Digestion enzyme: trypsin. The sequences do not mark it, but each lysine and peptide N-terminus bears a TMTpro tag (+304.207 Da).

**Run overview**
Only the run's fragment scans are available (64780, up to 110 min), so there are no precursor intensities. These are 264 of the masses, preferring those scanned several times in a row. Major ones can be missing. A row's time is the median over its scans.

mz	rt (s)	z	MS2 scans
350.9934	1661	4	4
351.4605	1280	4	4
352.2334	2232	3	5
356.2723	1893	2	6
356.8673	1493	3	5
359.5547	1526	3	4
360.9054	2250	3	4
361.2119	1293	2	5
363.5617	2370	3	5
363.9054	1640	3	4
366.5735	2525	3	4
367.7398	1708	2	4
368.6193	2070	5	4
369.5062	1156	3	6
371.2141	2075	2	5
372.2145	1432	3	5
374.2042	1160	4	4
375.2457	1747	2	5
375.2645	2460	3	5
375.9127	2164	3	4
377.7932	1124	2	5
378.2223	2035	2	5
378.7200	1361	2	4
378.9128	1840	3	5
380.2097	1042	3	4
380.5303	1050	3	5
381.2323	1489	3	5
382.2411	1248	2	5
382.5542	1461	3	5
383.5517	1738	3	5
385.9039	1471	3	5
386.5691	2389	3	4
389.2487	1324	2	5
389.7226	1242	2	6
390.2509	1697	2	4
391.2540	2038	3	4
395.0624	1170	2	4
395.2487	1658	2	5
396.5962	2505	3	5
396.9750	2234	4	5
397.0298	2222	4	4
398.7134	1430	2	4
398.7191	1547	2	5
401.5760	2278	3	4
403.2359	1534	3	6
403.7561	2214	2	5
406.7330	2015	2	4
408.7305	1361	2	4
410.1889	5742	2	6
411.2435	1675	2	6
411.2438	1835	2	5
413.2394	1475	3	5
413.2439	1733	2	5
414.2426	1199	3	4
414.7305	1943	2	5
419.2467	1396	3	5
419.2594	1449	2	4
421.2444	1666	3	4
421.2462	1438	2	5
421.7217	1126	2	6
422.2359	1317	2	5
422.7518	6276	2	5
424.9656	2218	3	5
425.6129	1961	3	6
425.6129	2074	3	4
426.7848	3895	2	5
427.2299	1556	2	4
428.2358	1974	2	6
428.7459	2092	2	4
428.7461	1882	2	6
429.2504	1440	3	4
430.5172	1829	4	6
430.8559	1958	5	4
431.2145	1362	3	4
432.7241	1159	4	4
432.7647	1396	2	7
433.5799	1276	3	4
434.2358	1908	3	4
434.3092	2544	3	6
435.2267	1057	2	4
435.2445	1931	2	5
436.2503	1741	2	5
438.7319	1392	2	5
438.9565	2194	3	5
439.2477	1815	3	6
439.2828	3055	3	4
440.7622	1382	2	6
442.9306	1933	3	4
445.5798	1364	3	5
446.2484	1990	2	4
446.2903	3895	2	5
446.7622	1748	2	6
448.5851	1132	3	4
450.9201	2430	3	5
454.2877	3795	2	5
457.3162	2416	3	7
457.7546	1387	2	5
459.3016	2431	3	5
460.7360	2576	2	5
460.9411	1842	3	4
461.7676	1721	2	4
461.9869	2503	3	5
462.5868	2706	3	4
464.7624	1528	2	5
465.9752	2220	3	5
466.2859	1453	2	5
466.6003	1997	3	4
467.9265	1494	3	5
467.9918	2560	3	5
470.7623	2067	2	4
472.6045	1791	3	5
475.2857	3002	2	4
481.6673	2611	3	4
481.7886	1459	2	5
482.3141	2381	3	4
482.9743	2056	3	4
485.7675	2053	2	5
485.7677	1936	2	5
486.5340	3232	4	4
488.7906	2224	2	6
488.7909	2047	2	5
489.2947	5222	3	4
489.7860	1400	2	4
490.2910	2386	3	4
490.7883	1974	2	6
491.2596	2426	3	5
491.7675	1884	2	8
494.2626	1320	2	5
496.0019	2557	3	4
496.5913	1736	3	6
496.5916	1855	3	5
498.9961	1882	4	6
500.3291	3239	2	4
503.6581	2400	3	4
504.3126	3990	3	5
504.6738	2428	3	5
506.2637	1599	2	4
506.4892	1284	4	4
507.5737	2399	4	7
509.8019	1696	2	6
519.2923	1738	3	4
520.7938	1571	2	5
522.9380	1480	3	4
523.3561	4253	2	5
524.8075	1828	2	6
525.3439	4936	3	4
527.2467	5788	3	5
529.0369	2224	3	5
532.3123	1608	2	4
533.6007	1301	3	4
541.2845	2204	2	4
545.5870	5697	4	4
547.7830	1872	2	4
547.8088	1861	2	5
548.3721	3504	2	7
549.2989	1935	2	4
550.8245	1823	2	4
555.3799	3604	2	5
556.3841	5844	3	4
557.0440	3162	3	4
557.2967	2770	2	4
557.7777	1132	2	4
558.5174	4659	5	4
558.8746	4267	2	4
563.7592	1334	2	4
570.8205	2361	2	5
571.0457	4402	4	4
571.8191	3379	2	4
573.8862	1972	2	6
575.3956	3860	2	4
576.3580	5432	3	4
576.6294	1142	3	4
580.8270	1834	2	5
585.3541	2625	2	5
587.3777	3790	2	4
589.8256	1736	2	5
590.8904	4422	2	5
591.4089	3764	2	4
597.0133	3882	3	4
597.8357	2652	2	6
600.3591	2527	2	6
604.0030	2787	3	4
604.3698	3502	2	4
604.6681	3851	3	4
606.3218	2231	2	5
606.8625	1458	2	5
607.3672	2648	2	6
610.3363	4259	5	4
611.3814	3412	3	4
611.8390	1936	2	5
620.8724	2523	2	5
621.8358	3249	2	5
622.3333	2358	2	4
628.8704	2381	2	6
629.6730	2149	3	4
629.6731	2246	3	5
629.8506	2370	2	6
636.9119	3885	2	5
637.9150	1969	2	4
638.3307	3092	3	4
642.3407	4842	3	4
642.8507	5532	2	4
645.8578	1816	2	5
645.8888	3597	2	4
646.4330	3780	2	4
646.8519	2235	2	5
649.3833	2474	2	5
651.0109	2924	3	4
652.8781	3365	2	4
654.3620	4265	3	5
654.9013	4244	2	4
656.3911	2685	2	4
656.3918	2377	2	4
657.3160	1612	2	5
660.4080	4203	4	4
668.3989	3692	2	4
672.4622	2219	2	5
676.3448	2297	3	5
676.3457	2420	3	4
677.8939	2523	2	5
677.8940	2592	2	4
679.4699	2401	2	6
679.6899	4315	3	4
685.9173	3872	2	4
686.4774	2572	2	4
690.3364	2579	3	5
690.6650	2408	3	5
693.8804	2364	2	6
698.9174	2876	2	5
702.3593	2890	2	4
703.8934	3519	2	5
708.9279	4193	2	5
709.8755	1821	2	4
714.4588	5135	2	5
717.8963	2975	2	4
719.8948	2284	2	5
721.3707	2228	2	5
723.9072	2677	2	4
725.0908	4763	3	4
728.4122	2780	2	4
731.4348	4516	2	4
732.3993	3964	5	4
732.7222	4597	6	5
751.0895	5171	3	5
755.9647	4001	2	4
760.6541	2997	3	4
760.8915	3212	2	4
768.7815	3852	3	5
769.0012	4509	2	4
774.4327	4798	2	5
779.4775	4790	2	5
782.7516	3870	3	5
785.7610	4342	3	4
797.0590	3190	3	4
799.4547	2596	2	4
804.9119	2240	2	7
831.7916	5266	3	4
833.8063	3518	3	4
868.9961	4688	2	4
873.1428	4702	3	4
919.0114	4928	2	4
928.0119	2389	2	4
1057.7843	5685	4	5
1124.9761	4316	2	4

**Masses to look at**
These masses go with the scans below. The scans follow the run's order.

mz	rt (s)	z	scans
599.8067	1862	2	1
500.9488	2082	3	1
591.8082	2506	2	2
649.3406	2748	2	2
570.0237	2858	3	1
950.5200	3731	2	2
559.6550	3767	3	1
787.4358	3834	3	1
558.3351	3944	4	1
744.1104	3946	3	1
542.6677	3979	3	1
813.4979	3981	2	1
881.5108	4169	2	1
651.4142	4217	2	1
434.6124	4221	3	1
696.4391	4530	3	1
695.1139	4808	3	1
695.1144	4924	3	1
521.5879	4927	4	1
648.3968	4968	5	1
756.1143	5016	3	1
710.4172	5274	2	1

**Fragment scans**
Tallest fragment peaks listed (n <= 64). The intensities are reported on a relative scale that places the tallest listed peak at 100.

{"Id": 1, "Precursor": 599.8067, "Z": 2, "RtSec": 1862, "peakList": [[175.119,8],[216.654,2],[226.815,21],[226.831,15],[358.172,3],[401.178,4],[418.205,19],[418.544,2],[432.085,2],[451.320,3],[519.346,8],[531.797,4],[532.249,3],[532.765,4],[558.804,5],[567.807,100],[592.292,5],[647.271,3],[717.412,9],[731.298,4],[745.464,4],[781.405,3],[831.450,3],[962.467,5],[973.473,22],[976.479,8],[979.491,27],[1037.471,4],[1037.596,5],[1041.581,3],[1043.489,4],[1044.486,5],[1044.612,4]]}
Proposed peptide: TLM[+15.9949]DNER, 0.90
Ions assigned:
175.12 → y1+
418.21 → y3+
519.35 → b2+
781.41 → b4+
401.18 → y3-NH3+
717.41 → b4-CH4SO+
831.45 → b5-CH4SO+
567.81 → precursor-CH4SO++

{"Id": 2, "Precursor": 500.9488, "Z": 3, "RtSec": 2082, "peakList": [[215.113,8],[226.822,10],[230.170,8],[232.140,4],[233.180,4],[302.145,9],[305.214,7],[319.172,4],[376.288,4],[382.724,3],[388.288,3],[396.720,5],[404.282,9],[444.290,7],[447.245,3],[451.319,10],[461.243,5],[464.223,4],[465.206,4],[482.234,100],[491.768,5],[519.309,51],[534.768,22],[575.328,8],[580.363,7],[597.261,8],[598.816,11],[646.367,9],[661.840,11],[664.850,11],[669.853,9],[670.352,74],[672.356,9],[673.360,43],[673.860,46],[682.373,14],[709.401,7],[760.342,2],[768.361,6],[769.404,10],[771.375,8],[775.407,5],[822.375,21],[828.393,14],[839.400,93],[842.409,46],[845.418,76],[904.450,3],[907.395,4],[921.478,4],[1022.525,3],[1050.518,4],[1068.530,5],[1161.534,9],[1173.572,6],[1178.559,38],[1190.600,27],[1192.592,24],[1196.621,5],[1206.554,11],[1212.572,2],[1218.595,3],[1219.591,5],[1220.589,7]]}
Proposed peptide: RMAEEEK, 0.90
Ions assigned:
451.32 → y1+
580.36 → y2+
709.40 → y3+
396.72 → b4++
921.48 → b5+
461.24 → b5++
1050.52 → b6+
1022.53 → y6-H2O+
575.33 → b2-NH3+
646.37 → b3-NH3+
775.41 → b4-NH3+
904.45 → b5-NH3+
305.21 → intact tag

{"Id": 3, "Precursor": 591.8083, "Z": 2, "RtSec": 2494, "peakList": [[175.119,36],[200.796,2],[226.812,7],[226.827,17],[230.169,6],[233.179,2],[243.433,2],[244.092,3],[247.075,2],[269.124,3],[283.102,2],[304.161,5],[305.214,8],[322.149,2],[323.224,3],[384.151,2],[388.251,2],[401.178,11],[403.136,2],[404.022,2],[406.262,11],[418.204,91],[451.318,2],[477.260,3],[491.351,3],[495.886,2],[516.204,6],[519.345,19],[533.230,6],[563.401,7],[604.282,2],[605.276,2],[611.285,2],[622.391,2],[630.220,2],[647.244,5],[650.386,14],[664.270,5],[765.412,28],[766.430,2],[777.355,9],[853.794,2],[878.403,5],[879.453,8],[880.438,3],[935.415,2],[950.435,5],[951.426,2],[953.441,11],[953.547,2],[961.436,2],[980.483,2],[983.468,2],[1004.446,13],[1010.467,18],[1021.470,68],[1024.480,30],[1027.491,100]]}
Relative to scan 1, this peptide measures about 16.00 Da lighter. Recurring here: scan 1's b2+, y1+ and y3+. Moved by the same mass: that scan's b4+ to 765.41.
Proposed peptide: TLMDNER, 0.99
Ions assigned:
175.12 → y1+
304.16 → y2+
418.20 → y3+
533.23 → y4+
664.27 → y5+
777.36 → y6+
406.26 → b1+
519.35 → b2+
650.39 → b3+
765.41 → b4+
879.45 → b5+
401.18 → y3-NH3+
516.20 → y4-NH3+
647.24 → y5-NH3+
491.35 → a2+
622.39 → a3+
244.09 → int(NE)
247.08 → int(MD)
305.21 → intact tag

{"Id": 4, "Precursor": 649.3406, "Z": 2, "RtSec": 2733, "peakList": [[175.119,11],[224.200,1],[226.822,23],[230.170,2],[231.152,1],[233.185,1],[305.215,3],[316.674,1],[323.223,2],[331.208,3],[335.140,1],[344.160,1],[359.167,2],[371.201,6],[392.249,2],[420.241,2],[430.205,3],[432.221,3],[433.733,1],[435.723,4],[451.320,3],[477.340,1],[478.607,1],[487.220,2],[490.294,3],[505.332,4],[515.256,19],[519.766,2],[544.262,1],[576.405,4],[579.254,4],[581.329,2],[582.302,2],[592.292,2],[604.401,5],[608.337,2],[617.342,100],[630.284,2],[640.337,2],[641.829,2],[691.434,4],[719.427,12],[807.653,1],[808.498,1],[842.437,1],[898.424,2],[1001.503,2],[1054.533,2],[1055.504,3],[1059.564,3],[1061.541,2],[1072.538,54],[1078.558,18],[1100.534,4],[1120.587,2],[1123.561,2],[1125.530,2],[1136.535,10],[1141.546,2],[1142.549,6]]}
Proposed peptide: SLVDM[+15.9949]AADR, 0.90
Ions assigned:
175.12 → y1+
432.22 → y4+
579.25 → y5+
392.25 → b1+
505.33 → b2+
604.40 → b3+
719.43 → b4+
1123.56 → b8+
344.16 → y3-NH3+
515.26 → y5-CH4SO+
630.28 → y6-CH4SO+
842.44 → y8-CH4SO+
1059.56 → b8-CH4SO+
477.34 → a2+
576.41 → a3+
691.43 → a4+
617.34 → precursor-CH4SO++
640.34 → precursor-H2O++
305.22 → intact tag

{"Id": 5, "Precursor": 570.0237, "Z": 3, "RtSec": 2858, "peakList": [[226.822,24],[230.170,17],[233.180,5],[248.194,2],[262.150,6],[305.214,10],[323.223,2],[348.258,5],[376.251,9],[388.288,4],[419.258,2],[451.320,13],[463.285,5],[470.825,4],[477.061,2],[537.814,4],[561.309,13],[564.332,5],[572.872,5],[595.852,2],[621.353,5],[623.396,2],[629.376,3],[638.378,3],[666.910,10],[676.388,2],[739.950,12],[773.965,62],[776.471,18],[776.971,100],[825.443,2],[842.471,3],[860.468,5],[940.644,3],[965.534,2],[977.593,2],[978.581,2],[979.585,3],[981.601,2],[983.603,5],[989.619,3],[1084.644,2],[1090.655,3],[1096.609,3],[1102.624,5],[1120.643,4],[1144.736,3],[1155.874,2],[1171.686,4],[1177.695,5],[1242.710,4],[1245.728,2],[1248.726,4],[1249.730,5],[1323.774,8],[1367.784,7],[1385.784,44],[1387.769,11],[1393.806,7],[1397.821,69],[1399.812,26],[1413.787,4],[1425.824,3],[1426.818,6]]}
Proposed peptide: ASTGFGKK, 0.90
Ions assigned:
451.32 → y1+
940.64 → y3+
470.83 → y3++
1144.74 → y5+
572.87 → y5++
623.40 → y6++
666.91 → y7++
376.25 → b1+
463.29 → b2+
564.33 → b3+
621.35 → b4+
825.44 → b6+
629.38 → b7++
348.26 → a1+
305.21 → intact tag

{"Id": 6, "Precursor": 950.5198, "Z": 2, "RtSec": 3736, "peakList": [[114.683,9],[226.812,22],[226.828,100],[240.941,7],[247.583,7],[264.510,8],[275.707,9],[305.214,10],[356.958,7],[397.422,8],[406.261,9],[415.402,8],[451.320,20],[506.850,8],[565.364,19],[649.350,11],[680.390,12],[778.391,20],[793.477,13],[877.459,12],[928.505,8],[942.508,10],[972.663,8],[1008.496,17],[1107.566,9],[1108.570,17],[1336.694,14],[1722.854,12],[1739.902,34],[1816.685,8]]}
Proposed peptide: TNEEVMVIDNK, 0.99
Ions assigned:
451.32 → y1+
565.36 → y2+
680.39 → y3+
793.48 → y4+
406.26 → b1+
649.35 → b3+
778.39 → b4+
877.46 → b5+
1008.50 → b6+
1107.57 → b7+
305.21 → intact tag

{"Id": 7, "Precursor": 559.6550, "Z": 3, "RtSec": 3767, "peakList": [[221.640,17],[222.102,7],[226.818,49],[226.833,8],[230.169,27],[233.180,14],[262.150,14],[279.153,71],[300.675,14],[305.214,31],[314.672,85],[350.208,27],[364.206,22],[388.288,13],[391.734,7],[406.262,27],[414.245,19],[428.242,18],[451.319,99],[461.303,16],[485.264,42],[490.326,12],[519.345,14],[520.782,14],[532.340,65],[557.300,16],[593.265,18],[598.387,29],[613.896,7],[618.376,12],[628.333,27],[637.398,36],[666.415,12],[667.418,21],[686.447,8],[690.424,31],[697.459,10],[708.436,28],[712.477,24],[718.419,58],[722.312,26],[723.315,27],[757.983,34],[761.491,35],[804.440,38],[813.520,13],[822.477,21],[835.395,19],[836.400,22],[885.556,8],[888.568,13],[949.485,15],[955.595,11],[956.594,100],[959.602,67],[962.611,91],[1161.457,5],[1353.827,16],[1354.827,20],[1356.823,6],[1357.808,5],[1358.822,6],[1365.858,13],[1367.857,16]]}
Proposed peptide: VGAWHNAWK, 0.99
Ions assigned:
451.32 → y1+
637.40 → y2+
708.44 → y3+
822.48 → y4+
461.30 → b2+
532.34 → b3+
718.42 → b4+
428.24 → b5++
485.26 → b6++
520.78 → b7++
690.42 → y3-H2O+
305.21 → intact tag

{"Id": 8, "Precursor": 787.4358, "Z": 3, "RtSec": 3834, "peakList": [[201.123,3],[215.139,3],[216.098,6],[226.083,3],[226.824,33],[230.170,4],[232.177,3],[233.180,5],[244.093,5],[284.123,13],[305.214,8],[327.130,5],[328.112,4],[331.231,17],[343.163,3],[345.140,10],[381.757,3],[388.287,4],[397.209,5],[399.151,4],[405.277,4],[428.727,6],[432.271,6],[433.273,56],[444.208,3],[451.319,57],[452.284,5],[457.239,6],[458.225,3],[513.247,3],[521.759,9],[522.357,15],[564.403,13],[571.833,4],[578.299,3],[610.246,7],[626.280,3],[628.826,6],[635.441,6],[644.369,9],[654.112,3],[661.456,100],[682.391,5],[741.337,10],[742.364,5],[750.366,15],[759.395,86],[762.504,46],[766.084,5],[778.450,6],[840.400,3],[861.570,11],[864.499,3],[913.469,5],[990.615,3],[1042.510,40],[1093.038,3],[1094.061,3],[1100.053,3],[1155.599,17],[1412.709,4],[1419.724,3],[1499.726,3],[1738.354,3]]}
Proposed peptide: QPNDPGEITNEVTPIK, 0.99
Ions assigned:
451.32 → y1+
564.40 → y2+
661.46 → y3+
331.23 → y3++
762.50 → y4+
381.76 → y4++
861.57 → y5+
990.62 → y6+
433.27 → b1+
644.37 → b3+
759.40 → b4+
913.47 → b6+
1042.51 → b7+
1155.60 → b8+
1499.73 → b11+
742.36 → b4-NH3+
405.28 → a1+
201.12 → int(VT)
215.14 → int(IT)
216.10 → int(TN)
226.08 → int(NE-H2O)
244.09 → int(NE)
284.12 → int(PGE)
327.13 → int(PND)
343.16 → int(NEV)
345.14 → int(TNE)
397.21 → int(PGEI)
399.15 → int(DPGE)
444.21 → int(TNEV)
458.23 → int(EITN)
610.25 → int(PNDPGE)
305.21 → intact tag

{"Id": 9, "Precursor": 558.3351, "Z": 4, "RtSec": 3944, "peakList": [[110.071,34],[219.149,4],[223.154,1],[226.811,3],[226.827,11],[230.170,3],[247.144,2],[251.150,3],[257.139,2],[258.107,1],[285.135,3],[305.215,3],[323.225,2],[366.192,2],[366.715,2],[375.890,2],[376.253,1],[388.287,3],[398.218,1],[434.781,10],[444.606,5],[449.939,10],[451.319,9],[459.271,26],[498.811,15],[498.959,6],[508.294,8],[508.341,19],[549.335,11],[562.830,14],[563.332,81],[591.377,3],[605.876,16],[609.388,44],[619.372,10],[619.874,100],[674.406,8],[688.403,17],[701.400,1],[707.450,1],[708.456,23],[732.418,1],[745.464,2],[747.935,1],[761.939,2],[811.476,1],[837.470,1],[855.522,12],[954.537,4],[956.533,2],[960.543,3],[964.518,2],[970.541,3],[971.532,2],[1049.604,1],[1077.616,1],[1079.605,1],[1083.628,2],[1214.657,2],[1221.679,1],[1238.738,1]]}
Proposed peptide: MKQEIHFVTGK, 0.99
Ions assigned:
451.32 → y1+
508.34 → y2+
609.39 → y3+
708.46 → y4+
855.52 → y5+
434.78 → b2++
498.81 → b3++
563.33 → b4++
1238.74 → b5+
619.87 → b5++
688.40 → b6++
459.27 → b6+++
761.94 → b7++
508.29 → b7+++
811.48 → b8++
591.38 → y3-H2O+
219.15 → int(FV-CO)
223.15 → int(IH-CO)
247.14 → int(FV)
251.15 → int(IH)
257.14 → int(HF-CO)
258.11 → int(QE)
285.14 → int(HF)
398.22 → int(IHF)
110.07 → Imm-H
305.22 → intact tag

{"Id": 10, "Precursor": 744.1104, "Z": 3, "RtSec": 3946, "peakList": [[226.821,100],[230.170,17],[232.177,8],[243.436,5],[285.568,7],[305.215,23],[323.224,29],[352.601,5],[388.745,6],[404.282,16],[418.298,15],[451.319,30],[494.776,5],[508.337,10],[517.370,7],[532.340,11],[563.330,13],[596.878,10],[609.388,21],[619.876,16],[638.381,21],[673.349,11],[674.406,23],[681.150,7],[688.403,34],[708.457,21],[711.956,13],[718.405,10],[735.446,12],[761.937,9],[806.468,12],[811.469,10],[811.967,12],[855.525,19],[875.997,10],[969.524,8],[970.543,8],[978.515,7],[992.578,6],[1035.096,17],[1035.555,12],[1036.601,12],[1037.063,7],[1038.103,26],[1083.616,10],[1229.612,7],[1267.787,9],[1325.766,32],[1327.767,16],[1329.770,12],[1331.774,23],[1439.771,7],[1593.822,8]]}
Same neutral mass as scan 9, in a different charge state and at about the same time. Shared peaks include scan 9's b6++, b7++, b8++, y1+, y2+, y3+, y4+ and y5+.
Proposed peptide: MKQEIHFVTGK, 0.99
Ions assigned:
451.32 → y1+
508.34 → y2+
609.39 → y3+
708.46 → y4+
855.53 → y5+
992.58 → y6+
563.33 → b4++
619.88 → b5++
688.40 → b6++
761.94 → b7++
811.47 → b8++
305.22 → intact tag
811.97 → b8++ M+1

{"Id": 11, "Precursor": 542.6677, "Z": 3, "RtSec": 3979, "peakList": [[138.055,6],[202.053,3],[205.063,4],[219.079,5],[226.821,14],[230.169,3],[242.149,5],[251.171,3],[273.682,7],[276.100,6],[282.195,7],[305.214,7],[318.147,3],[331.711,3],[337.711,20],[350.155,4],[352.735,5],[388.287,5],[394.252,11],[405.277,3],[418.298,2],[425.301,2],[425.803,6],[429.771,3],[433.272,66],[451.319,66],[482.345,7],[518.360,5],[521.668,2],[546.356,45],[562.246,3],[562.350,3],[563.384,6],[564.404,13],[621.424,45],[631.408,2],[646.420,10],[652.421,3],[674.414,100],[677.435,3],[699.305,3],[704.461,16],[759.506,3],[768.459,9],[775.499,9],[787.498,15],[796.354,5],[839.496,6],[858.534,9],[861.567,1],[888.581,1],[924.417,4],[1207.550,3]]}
Proposed peptide: QLQIAM[+15.9949]GLK, 0.99
Ions assigned:
451.32 → y1+
564.40 → y2+
621.42 → y3+
768.46 → y4+
839.50 → y5+
433.27 → b1+
546.36 → b2+
674.41 → b3+
787.50 → b4+
858.53 → b5+
704.46 → y4-CH4SO+
775.50 → y5-CH4SO+
888.58 → y6-CH4SO+
405.28 → a1+
518.36 → a2+
646.42 → a3+
759.51 → a4+
205.06 → int(M[+15.9949]G)
219.08 → int(AM[+15.9949])
242.15 → int(LQ)
276.10 → int(AM[+15.9949]G)
318.15 → int(M[+15.9949]GL)
305.21 → intact tag
Likely also present: IKLPWGAPHEEER [z=4] - y4+ 562.25, y5+ 699.31, y6+ 796.35, y8+ 924.42, y10+ 1207.55

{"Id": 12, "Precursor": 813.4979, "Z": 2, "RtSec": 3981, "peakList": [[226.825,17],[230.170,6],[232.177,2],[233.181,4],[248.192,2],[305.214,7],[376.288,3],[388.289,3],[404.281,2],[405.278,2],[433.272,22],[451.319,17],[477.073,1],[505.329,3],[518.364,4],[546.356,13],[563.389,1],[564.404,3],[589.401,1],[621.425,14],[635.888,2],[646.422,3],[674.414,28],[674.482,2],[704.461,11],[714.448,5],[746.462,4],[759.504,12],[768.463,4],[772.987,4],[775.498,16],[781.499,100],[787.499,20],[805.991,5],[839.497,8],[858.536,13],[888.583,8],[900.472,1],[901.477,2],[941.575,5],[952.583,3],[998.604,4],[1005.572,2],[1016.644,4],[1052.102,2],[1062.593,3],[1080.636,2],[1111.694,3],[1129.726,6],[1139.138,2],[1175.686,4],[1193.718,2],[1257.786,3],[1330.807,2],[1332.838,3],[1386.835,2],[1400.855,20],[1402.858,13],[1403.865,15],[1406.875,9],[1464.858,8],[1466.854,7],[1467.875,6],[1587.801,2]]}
The same neutral mass as scan 11, in a different charge state and at about the same time. Recurring here: scan 11's b3+, b4+, b5+, y1+, y2+, y3+, y4+ and y5+.
Proposed peptide: QLQIAM[+15.9949]GLK, 0.99
Ions assigned:
451.32 → y1+
564.40 → y2+
621.43 → y3+
768.46 → y4+
839.50 → y5+
952.58 → y6+
1080.64 → y7+
1193.72 → y8+
433.27 → b1+
546.36 → b2+
674.41 → b3+
787.50 → b4+
858.54 → b5+
1005.57 → b6+
1062.59 → b7+
1175.69 → b8+
704.46 → y4-CH4SO+
775.50 → y5-CH4SO+
888.58 → y6-CH4SO+
1016.64 → y7-CH4SO+
1129.73 → y8-CH4SO+
941.58 → b6-CH4SO+
405.28 → a1+
518.36 → a2+
646.42 → a3+
759.50 → a4+
781.50 → precursor-CH4SO++
305.21 → intact tag

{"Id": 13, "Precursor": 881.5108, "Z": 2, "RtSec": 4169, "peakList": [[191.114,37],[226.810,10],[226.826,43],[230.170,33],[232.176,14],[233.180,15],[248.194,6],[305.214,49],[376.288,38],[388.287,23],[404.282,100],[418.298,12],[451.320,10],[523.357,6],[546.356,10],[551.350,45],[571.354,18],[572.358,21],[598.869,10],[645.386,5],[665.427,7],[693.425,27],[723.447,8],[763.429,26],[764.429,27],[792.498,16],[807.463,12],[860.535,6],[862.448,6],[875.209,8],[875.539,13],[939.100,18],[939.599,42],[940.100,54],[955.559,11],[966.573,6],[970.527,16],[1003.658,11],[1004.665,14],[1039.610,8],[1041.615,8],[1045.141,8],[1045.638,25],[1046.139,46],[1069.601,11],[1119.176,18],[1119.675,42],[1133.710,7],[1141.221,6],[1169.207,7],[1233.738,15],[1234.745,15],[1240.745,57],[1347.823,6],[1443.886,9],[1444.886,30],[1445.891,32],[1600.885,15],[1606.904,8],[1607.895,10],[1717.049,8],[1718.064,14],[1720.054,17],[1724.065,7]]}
Proposed peptide: LQFVYNGGQK, 0.90
Ions assigned:
451.32 → y1+
807.46 → y5+
970.53 → y6+
418.30 → b1+
546.36 → b2+
693.43 → b3+
792.50 → b4+
955.56 → b5+
1069.60 → b6+
665.43 → a3+
305.21 → intact tag

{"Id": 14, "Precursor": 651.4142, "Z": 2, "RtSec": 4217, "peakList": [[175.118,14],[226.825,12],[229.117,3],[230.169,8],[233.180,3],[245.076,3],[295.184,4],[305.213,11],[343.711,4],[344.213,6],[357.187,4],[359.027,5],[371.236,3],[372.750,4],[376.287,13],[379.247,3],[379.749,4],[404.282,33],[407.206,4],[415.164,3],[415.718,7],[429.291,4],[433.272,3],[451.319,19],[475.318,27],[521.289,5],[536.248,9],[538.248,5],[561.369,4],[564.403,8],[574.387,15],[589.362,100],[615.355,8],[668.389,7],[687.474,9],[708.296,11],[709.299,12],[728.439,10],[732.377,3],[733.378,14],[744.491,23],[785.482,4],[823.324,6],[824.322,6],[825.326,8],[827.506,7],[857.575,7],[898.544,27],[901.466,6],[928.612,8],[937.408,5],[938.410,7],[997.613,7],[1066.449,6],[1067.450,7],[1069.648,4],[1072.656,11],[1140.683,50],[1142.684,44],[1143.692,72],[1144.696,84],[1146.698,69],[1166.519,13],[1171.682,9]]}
Proposed peptide: VAVLGLAQAR, 0.99
Ions assigned:
175.12 → y1+
615.36 → y6+
728.44 → y7+
827.51 → y8+
898.54 → y9+
404.28 → b1+
475.32 → b2+
574.39 → b3+
687.47 → b4+
744.49 → b5+
857.58 → b6+
928.61 → b7+
357.19 → y3-NH3+
376.29 → a1+
305.21 → intact tag
Likely also present: VANPVVELDGDEMTR [z=3] - y3+ 407.21, y4+ 536.25, b3+ 589.36, y6+ 708.30, b5+ 785.48, y7+ 823.32

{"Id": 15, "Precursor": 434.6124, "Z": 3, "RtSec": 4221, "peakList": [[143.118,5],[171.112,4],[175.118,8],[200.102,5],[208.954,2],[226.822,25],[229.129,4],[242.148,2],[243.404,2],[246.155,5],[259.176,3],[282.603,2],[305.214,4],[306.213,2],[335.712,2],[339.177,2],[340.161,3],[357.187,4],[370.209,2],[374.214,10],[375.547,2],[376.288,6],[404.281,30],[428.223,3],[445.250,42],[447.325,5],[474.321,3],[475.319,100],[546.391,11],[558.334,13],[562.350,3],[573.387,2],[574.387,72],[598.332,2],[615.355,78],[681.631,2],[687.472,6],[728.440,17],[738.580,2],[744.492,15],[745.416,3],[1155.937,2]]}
Same neutral mass as scan 14, in a different charge state and at about the same time. The peaks in common include scan 14's b1+, b2+, b3+, b4+, b5+, y1+, y6+ and y7+.
Proposed peptide: VAVLGLAQAR, 0.99
Ions assigned:
175.12 → y1+
246.16 → y2+
374.21 → y3+
445.25 → y4+
558.33 → y5+
615.36 → y6+
728.44 → y7+
404.28 → b1+
475.32 → b2+
574.39 → b3+
687.47 → b4+
744.49 → b5+
229.13 → y2-NH3+
357.19 → y3-NH3+
428.22 → y4-NH3+
598.33 → y6-NH3+
376.29 → a1+
447.33 → a2+
546.39 → a3+
143.12 → int(AV-CO)
171.11 → int(AV)
200.10 → int(AQ)
242.15 → int(GLA)
370.21 → int(GLAQ)
305.21 → intact tag

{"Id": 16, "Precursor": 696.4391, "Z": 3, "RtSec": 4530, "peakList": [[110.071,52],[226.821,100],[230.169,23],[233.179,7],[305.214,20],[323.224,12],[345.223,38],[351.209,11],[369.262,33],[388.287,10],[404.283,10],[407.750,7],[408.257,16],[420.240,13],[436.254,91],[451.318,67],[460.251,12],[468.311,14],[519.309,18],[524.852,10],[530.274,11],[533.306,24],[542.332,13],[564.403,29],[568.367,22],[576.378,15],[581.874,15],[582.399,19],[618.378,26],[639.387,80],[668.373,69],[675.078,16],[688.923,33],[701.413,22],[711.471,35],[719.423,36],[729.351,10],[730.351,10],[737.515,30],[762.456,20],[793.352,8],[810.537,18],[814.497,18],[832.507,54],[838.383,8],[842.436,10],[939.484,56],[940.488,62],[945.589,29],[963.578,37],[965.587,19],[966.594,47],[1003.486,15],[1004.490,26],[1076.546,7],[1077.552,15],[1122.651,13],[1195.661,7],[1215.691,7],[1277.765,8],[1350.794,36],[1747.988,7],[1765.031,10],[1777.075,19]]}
Proposed peptide: KPTLNDVFLK, 0.99
Ions assigned:
451.32 → y1+
564.40 → y2+
711.47 → y3+
810.54 → y4+
1350.79 → y9+
737.52 → b1+
369.26 → b1++
468.31 → b3++
524.85 → b4++
581.87 → b5++
1277.77 → b6+
639.39 → b6++
688.92 → b7++
762.46 → b8++
305.21 → intact tag

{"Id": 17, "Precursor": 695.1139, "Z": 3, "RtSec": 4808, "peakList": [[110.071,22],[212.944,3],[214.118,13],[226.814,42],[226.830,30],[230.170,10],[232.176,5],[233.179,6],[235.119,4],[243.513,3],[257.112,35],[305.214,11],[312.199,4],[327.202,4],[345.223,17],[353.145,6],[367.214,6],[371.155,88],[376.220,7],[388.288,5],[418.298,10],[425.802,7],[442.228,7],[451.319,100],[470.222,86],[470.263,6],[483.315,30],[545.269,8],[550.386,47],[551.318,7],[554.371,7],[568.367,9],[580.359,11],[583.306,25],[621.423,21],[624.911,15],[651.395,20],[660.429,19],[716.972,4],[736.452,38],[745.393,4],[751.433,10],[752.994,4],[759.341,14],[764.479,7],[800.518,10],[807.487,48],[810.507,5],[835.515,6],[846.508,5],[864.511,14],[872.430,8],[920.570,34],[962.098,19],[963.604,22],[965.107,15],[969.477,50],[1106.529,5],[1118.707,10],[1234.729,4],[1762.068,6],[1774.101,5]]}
Proposed peptide: LKDGLLAIAEK, 0.99
Ions assigned:
451.32 → y1+
580.36 → y2+
651.40 → y3+
764.48 → y4+
835.52 → y5+
1118.71 → y8+
418.30 → b1+
425.80 → b2++
483.32 → b3++
568.37 → b5++
624.91 → b6++
660.43 → b7++
716.97 → b8++
305.21 → intact tag

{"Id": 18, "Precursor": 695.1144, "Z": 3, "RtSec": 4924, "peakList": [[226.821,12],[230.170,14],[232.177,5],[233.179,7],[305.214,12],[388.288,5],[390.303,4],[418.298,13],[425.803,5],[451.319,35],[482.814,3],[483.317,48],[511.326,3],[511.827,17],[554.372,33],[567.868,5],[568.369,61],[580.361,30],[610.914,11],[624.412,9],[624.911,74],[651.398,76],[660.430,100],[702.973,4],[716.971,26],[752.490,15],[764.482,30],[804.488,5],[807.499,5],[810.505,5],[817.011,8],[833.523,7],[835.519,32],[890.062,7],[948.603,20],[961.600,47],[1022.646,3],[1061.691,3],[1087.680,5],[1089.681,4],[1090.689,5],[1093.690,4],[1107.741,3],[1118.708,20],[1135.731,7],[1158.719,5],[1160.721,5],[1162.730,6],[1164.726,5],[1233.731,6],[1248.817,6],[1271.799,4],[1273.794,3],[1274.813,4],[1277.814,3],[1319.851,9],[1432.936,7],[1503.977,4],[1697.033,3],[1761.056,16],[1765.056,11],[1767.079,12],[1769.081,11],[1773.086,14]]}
The same precursor as scan 17, but 2 min later. The peaks in common include that scan's b7++, b8++, y1+, y2+, y3+, y4+, y5+ and y8+.
Proposed peptide: LKDGLLAIAEK, 0.99
Ions assigned:
451.32 → y1+
580.36 → y2+
651.40 → y3+
764.48 → y4+
835.52 → y5+
948.60 → y6+
1061.69 → y7+
1118.71 → y8+
1233.73 → y9+
833.52 → y10++
418.30 → b1+
425.80 → b2++
483.32 → b3++
1022.65 → b4+
511.83 → b4++
1135.73 → b5+
568.37 → b5++
1248.82 → b6+
624.91 → b6++
1319.85 → b7+
660.43 → b7++
1432.94 → b8+
716.97 → b8++
1503.98 → b9+
752.49 → b9++
817.01 → b10++
390.30 → a1+
1107.74 → a5+
305.21 → intact tag

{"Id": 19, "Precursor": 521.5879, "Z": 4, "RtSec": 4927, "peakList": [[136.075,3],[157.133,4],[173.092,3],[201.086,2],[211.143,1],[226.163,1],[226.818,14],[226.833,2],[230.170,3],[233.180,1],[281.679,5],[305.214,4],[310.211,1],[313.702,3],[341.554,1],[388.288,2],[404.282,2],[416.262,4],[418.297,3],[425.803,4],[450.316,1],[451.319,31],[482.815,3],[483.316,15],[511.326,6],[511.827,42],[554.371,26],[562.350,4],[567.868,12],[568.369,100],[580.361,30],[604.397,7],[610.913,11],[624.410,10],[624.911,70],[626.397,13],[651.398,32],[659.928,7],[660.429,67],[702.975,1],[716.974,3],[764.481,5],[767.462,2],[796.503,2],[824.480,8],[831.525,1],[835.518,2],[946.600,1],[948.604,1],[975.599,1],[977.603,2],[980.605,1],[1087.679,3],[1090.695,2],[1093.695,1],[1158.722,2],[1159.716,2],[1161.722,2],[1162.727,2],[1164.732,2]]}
The same neutral mass as scan 18, at another charge and at about the same time. Recurring here: scan 18's b7++, b8++, y1+, y2+, y3+, y4+, y5+ and y6+.
Proposed peptide: LKDGLLAIAEK, 0.99
Ions assigned:
451.32 → y1+
226.16 → y1++
580.36 → y2+
651.40 → y3+
764.48 → y4+
835.52 → y5+
948.60 → y6+
418.30 → b1+
425.80 → b2++
483.32 → b3++
511.83 → b4++
568.37 → b5++
624.91 → b6++
660.43 → b7++
716.97 → b8++
562.35 → y2-H2O+
281.68 → y2-H2O++
173.09 → int(AE-CO)
201.09 → int(AE)
305.21 → intact tag

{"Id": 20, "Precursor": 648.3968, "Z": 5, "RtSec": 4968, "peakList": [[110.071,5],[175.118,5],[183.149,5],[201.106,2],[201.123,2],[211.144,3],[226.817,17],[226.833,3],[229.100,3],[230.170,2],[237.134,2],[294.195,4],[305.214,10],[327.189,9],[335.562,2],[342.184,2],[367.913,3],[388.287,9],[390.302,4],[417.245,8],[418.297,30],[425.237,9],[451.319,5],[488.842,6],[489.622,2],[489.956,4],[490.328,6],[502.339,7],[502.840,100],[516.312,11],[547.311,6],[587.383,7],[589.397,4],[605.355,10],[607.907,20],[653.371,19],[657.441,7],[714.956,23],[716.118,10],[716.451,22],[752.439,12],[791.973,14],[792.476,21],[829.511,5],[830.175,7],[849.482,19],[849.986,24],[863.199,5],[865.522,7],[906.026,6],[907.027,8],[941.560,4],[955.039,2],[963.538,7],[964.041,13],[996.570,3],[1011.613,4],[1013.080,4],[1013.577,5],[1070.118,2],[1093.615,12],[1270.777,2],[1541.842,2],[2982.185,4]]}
Proposed peptide: LPGKPLVDINGKPMIVHVLER, 0.99
Ions assigned:
175.12 → y1+
417.25 → y3+
516.31 → y4+
653.37 → y5+
327.19 → y5++
752.44 → y6+
865.52 → y7+
996.57 → y8+
1093.62 → y9+
547.31 → y9++
791.97 → y11++
418.30 → b1+
502.84 → b4++
607.91 → b6++
657.44 → b7++
714.96 → b8++
829.51 → b15+++
390.30 → a1+
183.15 → int(PL-CO)
201.11 → int(PM-CO)
211.14 → int(PL)
229.10 → int(PM)
237.13 → int(VH)
342.18 → int(PMI)
425.24 → int(PLVD)
490.33 → int(GK)
587.38 → int(PGK)
110.07 → Imm-H
305.21 → intact tag
792.48 → y11++ M+1

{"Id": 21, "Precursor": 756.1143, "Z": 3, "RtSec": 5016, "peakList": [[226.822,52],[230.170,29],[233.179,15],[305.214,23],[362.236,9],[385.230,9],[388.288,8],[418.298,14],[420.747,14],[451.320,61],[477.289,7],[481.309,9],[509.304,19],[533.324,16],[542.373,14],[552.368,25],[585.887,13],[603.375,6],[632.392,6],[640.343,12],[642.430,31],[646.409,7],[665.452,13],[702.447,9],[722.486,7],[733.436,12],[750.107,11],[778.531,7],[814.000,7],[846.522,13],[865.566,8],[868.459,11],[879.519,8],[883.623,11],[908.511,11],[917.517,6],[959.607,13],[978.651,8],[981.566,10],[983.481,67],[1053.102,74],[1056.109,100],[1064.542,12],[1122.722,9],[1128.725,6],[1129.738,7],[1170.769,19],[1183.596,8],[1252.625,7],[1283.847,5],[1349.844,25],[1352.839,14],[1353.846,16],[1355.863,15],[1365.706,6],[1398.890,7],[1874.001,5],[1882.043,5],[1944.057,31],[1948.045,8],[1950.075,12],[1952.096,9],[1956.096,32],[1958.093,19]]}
Proposed peptide: GFMDLDISSLKK, 0.99
Ions assigned:
451.32 → y1+
883.62 → y2+
542.37 → y4++
1170.77 → y5+
585.89 → y5++
1283.85 → y6+
642.43 → y6++
1398.89 → y7+
814.00 → y9++
879.52 → y10++
362.24 → b1+
509.30 → b2+
640.34 → b3+
868.46 → b5+
983.48 → b6+
1183.60 → b8+
908.51 → b11++
1252.63 → b9-H2O+
1365.71 → b10-H2O+
481.31 → a2+
750.11 → precursor-H2O+++
305.21 → intact tag

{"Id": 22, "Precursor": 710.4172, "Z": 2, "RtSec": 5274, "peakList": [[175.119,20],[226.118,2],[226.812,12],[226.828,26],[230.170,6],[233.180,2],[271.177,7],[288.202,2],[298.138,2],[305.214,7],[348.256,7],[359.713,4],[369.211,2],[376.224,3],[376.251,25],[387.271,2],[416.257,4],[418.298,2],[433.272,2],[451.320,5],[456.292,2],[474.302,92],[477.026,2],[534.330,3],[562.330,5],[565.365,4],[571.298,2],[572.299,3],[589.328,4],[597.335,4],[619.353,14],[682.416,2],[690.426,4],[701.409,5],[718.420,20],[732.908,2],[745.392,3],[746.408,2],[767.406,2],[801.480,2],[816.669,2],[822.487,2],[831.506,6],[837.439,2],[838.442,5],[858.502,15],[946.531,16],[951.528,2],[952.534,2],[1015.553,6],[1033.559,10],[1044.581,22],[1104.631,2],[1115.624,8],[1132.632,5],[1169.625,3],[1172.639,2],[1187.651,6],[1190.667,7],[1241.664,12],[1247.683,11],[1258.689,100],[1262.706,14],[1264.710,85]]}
Proposed peptide: AWGVLDSVLR, 0.99
Ions assigned:
175.12 → y1+
288.20 → y2+
387.27 → y3+
474.30 → y4+
589.33 → y5+
801.48 → y7+
858.50 → y8+
1044.58 → y9+
376.25 → b1+
562.33 → b2+
619.35 → b3+
718.42 → b4+
831.51 → b5+
946.53 → b6+
1033.56 → b7+
1132.63 → b8+
271.18 → y2-NH3+
456.29 → y4-H2O+
572.30 → y5-NH3+
1015.55 → b7-H2O+
348.26 → a1+
534.33 → a2+
690.43 → a4+
1104.63 → a8+
701.41 → precursor-H2O++
305.21 → intact tag

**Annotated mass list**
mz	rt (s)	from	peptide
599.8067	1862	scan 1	TLM[+15.9949]DNER
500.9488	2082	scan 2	RMAEEEK
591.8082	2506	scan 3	TLMDNER
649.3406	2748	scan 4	SLVDM[+15.9949]AADR
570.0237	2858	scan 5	ASTGFGKK
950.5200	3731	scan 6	TNEEVMVIDNK
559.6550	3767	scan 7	VGAWHNAWK
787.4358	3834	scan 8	QPNDPGEITNEVTPIK
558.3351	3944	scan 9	MKQEIHFVTGK
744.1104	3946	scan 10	MKQEIHFVTGK
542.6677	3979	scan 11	QLQIAM[+15.9949]GLK
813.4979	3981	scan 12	QLQIAM[+15.9949]GLK
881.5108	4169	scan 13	LQFVYNGGQK
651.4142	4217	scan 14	VAVLGLAQAR
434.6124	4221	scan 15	VAVLGLAQAR
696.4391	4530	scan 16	KPTLNDVFLK
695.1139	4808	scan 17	LKDGLLAIAEK
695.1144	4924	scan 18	LKDGLLAIAEK
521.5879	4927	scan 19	LKDGLLAIAEK
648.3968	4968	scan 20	LPGKPLVDINGKPMIVHVLER
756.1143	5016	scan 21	GFMDLDISSLKK
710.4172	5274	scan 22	AWGVLDSVLR